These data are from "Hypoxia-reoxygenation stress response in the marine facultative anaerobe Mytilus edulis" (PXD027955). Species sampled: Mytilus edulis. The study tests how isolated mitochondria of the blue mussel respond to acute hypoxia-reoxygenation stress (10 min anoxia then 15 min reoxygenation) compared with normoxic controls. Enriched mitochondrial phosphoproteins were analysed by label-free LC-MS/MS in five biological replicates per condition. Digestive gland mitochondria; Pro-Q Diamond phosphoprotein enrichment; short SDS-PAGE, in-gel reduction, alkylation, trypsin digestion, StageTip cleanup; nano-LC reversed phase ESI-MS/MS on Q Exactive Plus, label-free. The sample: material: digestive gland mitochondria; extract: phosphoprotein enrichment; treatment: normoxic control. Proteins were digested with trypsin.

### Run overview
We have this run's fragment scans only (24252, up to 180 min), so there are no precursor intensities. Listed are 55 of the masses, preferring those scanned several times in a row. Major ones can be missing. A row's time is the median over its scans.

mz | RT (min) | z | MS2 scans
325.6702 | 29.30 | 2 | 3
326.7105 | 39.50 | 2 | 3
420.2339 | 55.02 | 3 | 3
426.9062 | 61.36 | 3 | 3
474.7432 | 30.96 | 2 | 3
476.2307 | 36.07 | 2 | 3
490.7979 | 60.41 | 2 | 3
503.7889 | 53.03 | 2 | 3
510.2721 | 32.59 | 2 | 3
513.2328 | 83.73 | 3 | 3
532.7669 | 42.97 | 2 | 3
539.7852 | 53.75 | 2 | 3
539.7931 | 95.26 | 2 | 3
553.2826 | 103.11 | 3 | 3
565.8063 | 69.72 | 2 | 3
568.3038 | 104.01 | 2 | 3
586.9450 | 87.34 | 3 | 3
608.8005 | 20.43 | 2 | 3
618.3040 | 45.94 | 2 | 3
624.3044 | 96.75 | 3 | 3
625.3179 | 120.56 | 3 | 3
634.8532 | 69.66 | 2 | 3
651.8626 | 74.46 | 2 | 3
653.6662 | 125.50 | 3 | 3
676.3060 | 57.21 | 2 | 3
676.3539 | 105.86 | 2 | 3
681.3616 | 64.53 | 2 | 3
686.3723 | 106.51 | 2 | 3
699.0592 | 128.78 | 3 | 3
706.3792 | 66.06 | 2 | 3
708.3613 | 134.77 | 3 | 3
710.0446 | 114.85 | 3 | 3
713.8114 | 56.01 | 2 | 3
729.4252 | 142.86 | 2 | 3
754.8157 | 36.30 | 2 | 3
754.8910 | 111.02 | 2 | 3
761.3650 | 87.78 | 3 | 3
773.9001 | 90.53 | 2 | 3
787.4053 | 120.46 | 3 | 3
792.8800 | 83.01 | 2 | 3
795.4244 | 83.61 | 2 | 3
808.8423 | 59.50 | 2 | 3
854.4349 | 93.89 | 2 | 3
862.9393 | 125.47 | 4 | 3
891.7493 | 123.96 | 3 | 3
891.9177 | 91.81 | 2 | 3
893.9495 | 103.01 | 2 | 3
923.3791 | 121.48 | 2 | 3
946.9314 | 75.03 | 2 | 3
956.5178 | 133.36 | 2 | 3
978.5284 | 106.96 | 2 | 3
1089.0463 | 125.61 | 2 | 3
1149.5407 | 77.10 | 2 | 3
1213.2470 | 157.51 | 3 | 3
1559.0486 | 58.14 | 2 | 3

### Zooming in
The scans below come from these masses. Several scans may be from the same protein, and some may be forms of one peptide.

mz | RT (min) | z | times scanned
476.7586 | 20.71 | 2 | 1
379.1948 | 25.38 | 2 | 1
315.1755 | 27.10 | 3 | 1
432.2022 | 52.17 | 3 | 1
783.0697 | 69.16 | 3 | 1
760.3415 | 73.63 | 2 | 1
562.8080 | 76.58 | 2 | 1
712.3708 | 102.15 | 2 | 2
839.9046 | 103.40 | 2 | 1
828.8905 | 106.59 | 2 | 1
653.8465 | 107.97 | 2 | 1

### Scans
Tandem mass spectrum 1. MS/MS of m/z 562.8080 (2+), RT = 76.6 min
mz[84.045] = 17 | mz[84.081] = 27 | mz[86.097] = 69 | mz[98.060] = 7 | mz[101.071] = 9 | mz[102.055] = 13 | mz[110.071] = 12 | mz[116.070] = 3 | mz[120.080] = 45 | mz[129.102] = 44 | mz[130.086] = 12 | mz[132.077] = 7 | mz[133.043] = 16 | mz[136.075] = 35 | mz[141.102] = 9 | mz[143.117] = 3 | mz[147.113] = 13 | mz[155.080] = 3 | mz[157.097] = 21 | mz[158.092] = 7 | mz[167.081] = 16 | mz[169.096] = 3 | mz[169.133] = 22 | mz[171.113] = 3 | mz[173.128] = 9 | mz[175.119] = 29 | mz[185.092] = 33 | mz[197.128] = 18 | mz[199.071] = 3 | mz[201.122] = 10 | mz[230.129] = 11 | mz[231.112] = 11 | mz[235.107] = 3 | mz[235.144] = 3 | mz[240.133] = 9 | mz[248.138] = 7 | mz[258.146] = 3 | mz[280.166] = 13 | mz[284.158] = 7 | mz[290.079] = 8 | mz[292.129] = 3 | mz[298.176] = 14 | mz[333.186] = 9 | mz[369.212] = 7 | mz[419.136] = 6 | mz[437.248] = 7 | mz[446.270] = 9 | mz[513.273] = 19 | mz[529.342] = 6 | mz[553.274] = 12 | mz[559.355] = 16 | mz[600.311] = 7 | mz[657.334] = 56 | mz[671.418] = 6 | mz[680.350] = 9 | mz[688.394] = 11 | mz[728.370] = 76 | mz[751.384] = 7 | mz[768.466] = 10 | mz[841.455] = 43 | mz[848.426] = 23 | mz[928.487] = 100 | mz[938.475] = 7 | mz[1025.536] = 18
Ion assignments:
86.097 imm(L/I)
136.075 imm(Y)
157.097 int PS-CO
158.092 y1-NH3
167.081 int PS-H2O
169.133 a2
173.128 int SL-CO
175.119 y1
185.092 int PS
197.128 b2
201.122 int SL
280.166 int PSL-H2O
284.158 b3
292.129 int AGY
298.176 int PSL
369.212 int PSLA
437.248 y3
513.273 y9^2+
600.311 y4
657.334 y5
728.370 y6
841.455 y7
928.487 y8
1025.536 y9
Proposed peptide: VPSLAGYYVR
Probability: 99%
Protein: Failed axon connections homolog (MEDL_21447, A0A8S3RQK6)

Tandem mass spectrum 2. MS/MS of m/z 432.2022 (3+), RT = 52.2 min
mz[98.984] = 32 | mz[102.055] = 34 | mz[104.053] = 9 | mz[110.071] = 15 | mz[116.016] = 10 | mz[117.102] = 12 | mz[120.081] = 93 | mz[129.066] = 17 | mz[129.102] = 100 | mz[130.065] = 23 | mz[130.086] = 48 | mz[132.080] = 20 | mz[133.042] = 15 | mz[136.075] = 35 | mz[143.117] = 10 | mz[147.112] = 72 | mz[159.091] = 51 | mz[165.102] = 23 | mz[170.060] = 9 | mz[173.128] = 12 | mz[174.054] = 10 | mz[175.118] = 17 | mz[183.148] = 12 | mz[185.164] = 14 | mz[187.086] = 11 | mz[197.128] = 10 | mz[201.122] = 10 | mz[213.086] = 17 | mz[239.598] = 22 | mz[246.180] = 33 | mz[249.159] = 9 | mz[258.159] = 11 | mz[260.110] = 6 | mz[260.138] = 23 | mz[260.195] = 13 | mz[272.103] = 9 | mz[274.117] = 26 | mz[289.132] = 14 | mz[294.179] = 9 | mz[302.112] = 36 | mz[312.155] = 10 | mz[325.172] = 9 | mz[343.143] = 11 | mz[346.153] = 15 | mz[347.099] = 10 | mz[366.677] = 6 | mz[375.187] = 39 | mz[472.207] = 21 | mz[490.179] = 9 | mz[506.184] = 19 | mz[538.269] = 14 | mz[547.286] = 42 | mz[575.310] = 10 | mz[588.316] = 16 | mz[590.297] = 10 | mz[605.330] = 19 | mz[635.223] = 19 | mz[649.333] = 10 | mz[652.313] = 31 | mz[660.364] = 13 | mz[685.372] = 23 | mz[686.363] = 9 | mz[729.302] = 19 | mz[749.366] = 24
Ion assignments:
102.055 imm(E)
129.102 y1-H2O
130.086 y1-NH3
133.042 a1
147.112 y1
159.091 imm(W)
246.180 y2
272.103 b2-NH3
289.132 b2
346.153 b3
347.099 int GC[Carbamidomethyl]E
506.184 b4
547.286 y4
635.223 b5
660.364 y5
Proposed peptide: C[Carbamidomethyl]KGC[Carbamidomethyl]EIDWVK
Probability: 99%
Protein: NAP1L1 (MEDL_5331, A0A8S3Q040)

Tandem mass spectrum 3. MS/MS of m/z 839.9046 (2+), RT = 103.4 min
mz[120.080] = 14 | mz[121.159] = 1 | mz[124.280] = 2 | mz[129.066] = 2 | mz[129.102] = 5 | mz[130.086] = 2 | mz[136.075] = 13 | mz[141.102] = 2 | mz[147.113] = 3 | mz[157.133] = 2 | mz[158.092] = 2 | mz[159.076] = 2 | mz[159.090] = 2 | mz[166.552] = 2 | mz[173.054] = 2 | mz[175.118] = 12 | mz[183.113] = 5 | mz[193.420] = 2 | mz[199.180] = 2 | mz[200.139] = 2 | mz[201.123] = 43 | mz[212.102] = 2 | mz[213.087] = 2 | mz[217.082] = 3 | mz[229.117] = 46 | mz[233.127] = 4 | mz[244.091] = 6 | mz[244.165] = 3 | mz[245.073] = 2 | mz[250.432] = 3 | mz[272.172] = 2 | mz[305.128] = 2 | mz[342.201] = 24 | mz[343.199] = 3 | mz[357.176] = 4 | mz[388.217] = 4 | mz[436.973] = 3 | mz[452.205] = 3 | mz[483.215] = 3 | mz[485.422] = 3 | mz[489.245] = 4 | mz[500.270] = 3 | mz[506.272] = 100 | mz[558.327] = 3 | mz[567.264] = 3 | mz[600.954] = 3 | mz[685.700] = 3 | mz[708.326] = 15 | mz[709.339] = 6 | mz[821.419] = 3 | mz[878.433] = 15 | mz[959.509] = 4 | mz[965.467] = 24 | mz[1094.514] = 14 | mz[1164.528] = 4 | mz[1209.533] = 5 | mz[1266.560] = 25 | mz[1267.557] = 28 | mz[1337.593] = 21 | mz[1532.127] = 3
Ion assignments:
129.066 int AG
136.075 imm(Y)
158.092 y1-NH3
173.054 int GD
175.118 y1
201.123 a2
213.087 int DP
217.082 int ES
229.117 b2
244.091 int AGD
342.201 b3
357.176 int LAGD
489.245 y4-NH3
506.272 y4
708.326 y6
821.419 y7
878.433 y8
965.467 y9
1094.514 y10
1209.533 y11
1266.560 y12
1267.557 y12 isotope
1337.593 y13
Proposed peptide: DLLAGDESGLSDPYAR
Probability: 90%
Protein: MYOF (MEDL_10205, A0A8S3QE80)

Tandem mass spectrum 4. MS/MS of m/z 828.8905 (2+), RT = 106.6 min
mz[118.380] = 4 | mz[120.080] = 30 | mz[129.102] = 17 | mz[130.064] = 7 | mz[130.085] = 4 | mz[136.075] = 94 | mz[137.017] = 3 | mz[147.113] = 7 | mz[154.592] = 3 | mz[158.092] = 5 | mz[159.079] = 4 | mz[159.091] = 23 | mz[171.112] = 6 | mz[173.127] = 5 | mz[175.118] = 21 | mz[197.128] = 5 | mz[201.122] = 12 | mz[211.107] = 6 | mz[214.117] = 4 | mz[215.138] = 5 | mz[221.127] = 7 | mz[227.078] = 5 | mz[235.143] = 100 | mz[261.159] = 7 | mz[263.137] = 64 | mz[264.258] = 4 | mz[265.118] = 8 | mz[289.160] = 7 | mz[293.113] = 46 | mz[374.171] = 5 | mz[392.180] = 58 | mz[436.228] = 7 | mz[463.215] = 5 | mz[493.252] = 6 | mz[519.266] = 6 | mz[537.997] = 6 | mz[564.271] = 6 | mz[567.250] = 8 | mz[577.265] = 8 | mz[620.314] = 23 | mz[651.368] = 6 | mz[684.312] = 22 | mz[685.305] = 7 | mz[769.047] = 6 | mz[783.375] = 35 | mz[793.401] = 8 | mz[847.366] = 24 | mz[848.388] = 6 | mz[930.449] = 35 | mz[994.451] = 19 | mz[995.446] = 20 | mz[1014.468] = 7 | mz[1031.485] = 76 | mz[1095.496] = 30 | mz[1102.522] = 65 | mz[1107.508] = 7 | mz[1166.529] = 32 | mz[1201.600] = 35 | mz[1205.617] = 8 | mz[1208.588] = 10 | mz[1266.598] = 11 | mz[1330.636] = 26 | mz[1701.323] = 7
Ion assignments:
120.080 imm(F)
136.075 imm(Y)
158.092 y1-NH3
171.112 int VA
175.118 y1
235.143 a2
263.137 b2
265.118 int YT
289.160 y2
293.113 int YE
374.171 b3-H2O
392.180 b3
436.228 y3
463.215 int YEVA
519.266 y4-CH4SO
620.314 y5-CH4SO
684.312 y5
783.375 y6-CH4SO
847.366 y6
930.449 y7-CH4SO
994.451 y7
995.446 y7 isotope
1031.485 y8-CH4SO
1095.496 y8
1102.522 y9-CH4SO
1166.529 y9
1201.600 y10-CH4SO
1330.636 y11-CH4SO
Proposed peptide: VYEVATFYTM[Oxidation]FNR
Probability: 99%
Protein: NDUFV2 (MEDL_39194, A0A8S3T3R2)

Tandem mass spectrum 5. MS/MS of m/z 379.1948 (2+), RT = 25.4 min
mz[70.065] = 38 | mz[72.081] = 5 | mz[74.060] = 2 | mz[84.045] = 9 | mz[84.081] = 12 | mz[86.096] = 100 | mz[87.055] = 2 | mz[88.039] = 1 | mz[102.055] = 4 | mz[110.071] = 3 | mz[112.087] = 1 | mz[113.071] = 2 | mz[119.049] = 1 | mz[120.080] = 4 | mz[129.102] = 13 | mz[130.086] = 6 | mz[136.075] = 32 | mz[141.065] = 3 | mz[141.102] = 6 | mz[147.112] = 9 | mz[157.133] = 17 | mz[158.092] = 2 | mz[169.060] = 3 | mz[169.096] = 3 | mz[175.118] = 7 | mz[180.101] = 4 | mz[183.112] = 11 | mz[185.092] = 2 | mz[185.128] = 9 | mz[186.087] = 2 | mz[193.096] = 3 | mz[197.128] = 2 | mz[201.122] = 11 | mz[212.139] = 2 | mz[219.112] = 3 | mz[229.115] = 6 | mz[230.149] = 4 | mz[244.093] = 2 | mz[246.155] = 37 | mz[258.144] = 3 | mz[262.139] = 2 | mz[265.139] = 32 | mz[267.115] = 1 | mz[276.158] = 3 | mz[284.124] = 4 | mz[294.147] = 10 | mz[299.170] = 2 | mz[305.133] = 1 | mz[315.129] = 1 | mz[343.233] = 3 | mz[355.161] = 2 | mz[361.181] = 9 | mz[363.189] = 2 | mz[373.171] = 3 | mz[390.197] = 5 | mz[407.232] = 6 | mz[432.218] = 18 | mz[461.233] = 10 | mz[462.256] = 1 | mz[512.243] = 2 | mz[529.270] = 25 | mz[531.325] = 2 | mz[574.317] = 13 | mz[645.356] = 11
Ion assignments:
70.065 imm(P)
86.096 imm(L/I)
88.039 imm(D)
112.087 imm(R-NH3)
141.102 int PA-CO
158.092 y1-NH3
169.096 int PA
175.118 y1
201.122 a2
229.115 b2
246.155 y2
265.139 y5^2+
284.124 int DPA
355.161 int PADA
361.181 y3
432.218 y4
529.270 y5
Proposed peptide: LDPADAR
Probability: 99%
Protein: MYOF (MEDL_10205, A0A8S3QE80)

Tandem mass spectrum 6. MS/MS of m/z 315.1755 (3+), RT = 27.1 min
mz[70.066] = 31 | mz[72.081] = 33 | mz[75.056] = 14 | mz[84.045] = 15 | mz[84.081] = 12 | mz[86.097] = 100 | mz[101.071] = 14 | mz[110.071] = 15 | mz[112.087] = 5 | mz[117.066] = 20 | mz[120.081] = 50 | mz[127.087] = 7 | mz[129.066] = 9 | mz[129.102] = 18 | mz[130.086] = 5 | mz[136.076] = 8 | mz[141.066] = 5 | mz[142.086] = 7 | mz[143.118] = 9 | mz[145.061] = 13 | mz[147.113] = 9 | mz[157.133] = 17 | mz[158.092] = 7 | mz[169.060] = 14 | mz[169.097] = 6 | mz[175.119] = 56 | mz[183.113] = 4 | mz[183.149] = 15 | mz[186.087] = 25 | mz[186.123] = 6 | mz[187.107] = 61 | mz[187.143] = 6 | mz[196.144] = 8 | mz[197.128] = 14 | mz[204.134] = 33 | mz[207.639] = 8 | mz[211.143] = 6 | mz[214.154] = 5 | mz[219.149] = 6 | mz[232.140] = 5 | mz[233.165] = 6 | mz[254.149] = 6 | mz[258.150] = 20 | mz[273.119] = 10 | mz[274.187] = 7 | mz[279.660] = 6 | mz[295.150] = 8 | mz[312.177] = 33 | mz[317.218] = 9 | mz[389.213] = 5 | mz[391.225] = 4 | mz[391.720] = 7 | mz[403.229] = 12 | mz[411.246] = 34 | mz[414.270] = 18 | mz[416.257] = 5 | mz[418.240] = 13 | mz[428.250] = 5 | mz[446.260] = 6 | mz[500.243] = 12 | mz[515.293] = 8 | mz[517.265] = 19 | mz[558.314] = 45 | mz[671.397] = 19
Ion assignments:
72.081 imm(V)
84.045 imm(Q-NH3)
86.097 imm(L/I)
101.071 imm(Q)
110.071 imm(H)
112.087 imm(R-NH3)
117.066 a2
120.081 imm(F)
145.061 b2
158.092 y1-NH3
175.119 y1
186.087 int GQ
273.119 b3
279.660 y4^2+
295.150 y2-NH3
312.177 y2
391.720 y6-NH3^2+
411.246 y3
558.314 y4
671.397 y5
Proposed peptide: SGQLFVHR
Probability: 99%
Protein: NDUFV2 (MEDL_39194, A0A8S3T3R2)

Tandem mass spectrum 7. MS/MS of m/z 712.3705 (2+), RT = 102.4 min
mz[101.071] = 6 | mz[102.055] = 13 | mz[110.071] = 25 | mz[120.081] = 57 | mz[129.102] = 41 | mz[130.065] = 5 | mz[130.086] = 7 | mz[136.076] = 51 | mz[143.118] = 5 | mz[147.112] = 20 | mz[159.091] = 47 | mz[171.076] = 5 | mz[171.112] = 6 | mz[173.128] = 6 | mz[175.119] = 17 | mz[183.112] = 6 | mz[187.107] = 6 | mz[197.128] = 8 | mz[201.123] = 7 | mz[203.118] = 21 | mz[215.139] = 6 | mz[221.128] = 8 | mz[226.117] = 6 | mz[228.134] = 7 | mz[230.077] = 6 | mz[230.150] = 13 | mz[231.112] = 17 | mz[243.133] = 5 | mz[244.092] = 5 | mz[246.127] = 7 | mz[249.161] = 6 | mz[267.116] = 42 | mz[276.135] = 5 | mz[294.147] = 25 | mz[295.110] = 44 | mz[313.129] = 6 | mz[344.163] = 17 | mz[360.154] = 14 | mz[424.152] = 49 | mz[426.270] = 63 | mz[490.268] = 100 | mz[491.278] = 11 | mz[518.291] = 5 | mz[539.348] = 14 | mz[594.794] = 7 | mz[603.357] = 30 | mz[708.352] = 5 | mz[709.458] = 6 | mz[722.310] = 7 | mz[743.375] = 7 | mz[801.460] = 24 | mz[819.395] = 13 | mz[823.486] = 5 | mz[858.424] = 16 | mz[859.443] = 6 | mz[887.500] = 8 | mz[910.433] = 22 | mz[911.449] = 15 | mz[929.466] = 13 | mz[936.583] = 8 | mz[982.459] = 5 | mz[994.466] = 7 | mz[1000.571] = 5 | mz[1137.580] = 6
Ion assignments:
102.055 imm(E)
120.081 imm(F)
129.102 y1-H2O
130.086 y1-NH3
147.112 y1
230.150 y2-CH4SO
231.112 b2-CH4SO
267.116 a2
276.135 y2-H2O
294.147 y2
295.110 b2
344.163 int PVM[Oxidation]
360.154 b3-CH4SO
424.152 b3
426.270 y4-CH4SO
490.268 y4
603.357 y5
709.458 y7-CH4SO
722.310 b6
887.500 y8
936.583 y9-CH4SO
Proposed peptide: M[Oxidation]FELNAVLPVM[Oxidation]K
Probability: 99%
Protein: MYOF (MEDL_10205, A0A8S3QE80)

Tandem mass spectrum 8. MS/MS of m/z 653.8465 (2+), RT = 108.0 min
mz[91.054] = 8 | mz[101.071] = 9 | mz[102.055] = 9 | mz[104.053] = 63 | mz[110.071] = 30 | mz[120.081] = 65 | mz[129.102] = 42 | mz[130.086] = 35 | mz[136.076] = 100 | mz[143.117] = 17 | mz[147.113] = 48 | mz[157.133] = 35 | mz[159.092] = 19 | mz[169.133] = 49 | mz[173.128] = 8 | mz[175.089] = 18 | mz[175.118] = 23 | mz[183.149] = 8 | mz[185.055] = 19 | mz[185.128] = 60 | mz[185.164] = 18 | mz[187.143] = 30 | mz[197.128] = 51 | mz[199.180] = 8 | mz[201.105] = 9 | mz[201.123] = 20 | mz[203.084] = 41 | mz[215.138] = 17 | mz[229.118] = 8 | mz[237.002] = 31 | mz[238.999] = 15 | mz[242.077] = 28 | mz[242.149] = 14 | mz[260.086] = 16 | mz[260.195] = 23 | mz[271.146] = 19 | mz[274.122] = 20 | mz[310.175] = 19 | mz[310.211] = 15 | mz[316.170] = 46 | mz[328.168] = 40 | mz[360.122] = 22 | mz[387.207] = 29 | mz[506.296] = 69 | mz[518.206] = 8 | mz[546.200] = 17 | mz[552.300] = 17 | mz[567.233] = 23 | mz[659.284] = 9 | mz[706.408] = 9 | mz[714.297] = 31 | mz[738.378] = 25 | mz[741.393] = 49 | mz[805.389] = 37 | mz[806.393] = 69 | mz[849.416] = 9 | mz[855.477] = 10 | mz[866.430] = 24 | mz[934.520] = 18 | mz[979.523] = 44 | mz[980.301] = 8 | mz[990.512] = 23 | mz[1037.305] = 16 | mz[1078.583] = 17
Ion assignments:
101.071 imm(Q)
102.055 imm(E)
104.053 imm(M)
129.102 y1-H2O
130.086 y1-NH3
136.076 imm(Y)
147.113 y1
159.092 imm(W)
201.105 a2
260.195 y2
310.211 int PVL
328.168 b3
552.300 y4
738.378 y5
849.416 y6-NH3
866.430 y6
979.523 y7
1078.583 y8
Proposed peptide: MPVLQWYEIK
Probability: 99%
Protein: MYOF (MEDL_10205, A0A8S3QE80)

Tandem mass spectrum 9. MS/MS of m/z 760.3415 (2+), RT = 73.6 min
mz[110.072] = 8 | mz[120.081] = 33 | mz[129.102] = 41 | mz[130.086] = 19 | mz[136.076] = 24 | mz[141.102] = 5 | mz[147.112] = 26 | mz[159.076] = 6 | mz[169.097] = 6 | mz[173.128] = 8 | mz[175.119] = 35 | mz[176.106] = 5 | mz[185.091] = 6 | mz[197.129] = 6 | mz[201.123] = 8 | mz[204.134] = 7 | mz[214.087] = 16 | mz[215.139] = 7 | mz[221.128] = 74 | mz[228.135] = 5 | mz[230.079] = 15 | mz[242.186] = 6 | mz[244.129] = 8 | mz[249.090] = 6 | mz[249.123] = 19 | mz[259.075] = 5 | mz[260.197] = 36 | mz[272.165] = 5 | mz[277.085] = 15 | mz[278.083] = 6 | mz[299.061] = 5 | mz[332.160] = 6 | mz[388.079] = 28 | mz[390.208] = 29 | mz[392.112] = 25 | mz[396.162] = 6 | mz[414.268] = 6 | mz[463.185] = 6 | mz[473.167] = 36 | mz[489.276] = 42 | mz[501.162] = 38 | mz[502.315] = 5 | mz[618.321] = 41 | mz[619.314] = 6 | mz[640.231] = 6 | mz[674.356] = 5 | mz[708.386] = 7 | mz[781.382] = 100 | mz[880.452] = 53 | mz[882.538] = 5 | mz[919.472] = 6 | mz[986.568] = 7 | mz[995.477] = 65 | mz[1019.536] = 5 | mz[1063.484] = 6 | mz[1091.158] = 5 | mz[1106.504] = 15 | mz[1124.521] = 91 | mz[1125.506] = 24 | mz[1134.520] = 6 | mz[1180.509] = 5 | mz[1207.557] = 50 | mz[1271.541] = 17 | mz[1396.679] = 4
Ion assignments:
120.081 imm(F)
136.076 imm(Y)
175.119 y1
221.128 a2
228.135 int VQ
249.090 int M[Oxidation]E-CO
249.123 b2
259.075 int M[Oxidation]E-H2O
277.085 int M[Oxidation]E
332.160 b3-CH4SO
390.208 y3
392.112 int M[Oxidation]ED
396.162 b3
489.276 y4
618.321 y5
640.231 b5
781.382 y6
880.452 y7
995.477 y8
1106.504 y9-H2O
1124.521 y9
1207.557 y10-CH4SO
Proposed peptide: TFM[Oxidation]EDVYEVQSR
Probability: 99%
Protein: MYOF (MEDL_10205, A0A8S3QE80)

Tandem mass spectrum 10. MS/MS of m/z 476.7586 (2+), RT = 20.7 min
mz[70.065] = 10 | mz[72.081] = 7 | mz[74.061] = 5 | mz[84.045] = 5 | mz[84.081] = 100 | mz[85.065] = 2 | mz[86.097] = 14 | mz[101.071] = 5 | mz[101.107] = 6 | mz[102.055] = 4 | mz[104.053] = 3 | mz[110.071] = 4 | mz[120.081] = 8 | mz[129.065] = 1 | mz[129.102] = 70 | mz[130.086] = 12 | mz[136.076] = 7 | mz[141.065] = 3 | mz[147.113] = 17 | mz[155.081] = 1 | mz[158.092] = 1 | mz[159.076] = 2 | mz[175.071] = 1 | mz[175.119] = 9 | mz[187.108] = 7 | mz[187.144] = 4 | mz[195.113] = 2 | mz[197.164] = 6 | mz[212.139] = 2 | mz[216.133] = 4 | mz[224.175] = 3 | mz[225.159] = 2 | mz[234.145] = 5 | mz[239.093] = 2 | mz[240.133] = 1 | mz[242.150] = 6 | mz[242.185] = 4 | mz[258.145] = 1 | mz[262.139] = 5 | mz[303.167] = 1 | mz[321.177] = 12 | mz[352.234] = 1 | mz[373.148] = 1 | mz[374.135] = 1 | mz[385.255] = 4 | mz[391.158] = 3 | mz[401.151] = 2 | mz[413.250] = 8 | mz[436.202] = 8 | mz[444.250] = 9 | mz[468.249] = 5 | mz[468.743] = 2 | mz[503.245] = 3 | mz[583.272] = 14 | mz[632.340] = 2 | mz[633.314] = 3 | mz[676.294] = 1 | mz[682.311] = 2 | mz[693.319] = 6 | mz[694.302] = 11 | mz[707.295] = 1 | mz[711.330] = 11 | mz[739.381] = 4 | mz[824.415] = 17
Ion assignments:
84.045 imm(Q-NH3)
84.081 imm(K-NH3)
86.097 imm(L/I)
101.071 imm(Q)
101.107 a1
120.081 imm(F)
129.102 y1-H2O
130.086 y1-NH3
147.113 y1
216.133 y2-H2O
224.175 b2-H2O
225.159 b2-NH3
234.145 y2
242.185 b2
303.167 y3-H2O
321.177 y3
352.234 b3-H2O
391.158 int QFD
436.202 y4
468.249 p-NH3^2+
583.272 y5
632.340 b5
693.319 y6-H2O
694.302 y6-NH3
711.330 y6
824.415 y7
Proposed peptide: KLQFDSSK
Probability: 99%
Protein: NAP1L1 (MEDL_5331, A0A8S3Q040)

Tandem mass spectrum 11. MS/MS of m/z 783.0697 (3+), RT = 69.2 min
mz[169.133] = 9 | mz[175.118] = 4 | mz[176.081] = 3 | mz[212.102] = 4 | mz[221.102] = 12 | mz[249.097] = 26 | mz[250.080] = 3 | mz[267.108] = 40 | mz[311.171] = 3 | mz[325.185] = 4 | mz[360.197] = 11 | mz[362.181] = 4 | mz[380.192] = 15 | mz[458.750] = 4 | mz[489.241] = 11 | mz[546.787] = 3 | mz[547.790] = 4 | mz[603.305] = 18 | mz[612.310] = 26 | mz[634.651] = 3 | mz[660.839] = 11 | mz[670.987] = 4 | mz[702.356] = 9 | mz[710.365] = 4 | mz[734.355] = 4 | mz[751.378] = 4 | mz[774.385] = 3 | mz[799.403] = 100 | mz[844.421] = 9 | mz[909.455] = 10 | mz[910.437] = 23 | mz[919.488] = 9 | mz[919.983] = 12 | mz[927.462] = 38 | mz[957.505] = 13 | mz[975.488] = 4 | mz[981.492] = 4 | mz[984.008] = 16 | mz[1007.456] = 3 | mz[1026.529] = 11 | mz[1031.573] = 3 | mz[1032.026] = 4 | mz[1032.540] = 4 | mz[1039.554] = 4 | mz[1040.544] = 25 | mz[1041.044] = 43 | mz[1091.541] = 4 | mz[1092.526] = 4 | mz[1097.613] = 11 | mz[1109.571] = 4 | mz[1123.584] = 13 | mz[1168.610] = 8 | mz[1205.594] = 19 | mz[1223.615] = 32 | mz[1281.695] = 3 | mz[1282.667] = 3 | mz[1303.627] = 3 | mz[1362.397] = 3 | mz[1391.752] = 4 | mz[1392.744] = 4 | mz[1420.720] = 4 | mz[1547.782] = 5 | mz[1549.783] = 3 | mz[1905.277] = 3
Ion assignments:
175.118 y1
212.102 int NP
249.097 b2-H2O
267.108 b2
311.171 int NPV
325.185 int PVQ
360.197 y3
362.181 b3-H2O
380.192 b3
489.241 y4
603.305 b10-H2O^2+
612.310 b10^2+
660.839 b11^2+
702.356 y6
710.365 b12^2+
734.355 b6-H2O
799.403 y7
909.455 y8-H2O
910.437 y8-NH3
919.488 y16^2+
919.983 y16^2+ isotope
927.462 y8
975.488 y17-NH3^2+
984.008 y17^2+
1026.529 y9
1032.026 y18-NH3^2+
1040.544 y18^2+
1041.044 y18^2+ isotope
1109.571 b9
1123.584 y10
1205.594 b10-H2O
1223.615 b10
1547.782 b13
Proposed peptide: EHIESRPLFNPVQPNVEQGR with an M+1 precursor
Probability: 99%
Protein: MYOF (MEDL_10205, A0A8S3QE80)

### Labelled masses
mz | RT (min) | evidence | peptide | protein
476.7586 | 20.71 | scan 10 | KLQFDSSK | NAP1L1 (A0A8S3Q040)
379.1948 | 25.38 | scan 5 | LDPADAR | MYOF (A0A8S3QE80)
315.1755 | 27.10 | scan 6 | SGQLFVHR | NDUFV2 (A0A8S3T3R2)
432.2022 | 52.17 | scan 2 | C[Carbamidomethyl]KGC[Carbamidomethyl]EIDWVK | NAP1L1 (A0A8S3Q040)
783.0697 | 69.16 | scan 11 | EHIESRPLFNPVQPNVEQGR with an M+1 precursor | MYOF (A0A8S3QE80)
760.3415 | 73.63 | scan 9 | TFM[Oxidation]EDVYEVQSR | MYOF (A0A8S3QE80)
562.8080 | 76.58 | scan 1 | VPSLAGYYVR | Failed axon connections homolog (A0A8S3RQK6)
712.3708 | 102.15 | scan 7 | M[Oxidation]FELNAVLPVM[Oxidation]K | MYOF (A0A8S3QE80)
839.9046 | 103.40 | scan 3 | DLLAGDESGLSDPYAR | MYOF (A0A8S3QE80)
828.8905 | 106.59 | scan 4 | VYEVATFYTM[Oxidation]FNR | NDUFV2 (A0A8S3T3R2)
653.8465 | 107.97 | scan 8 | MPVLQWYEIK | MYOF (A0A8S3QE80)

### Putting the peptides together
- Scans 2 and 10: 2 peptides of NAP1L1 (MEDL_5331, A0A8S3Q040). These scans cover residues 84-91 and 271-280 of its 406 residues.
- Scans 3, 5, 7, 8, 9 and 11: 6 peptides of MYOF (MEDL_10205, A0A8S3QE80). These scans cover residues 898-909, 1104-1119, 1169-1185, 1541-1552 and 1670-1689 of its 2019 residues.
- Scans 4 and 6: 2 peptides of NDUFV2 (MEDL_39194, A0A8S3T3R2). These scans cover residues 29-36 and 106-118 of its 248 residues.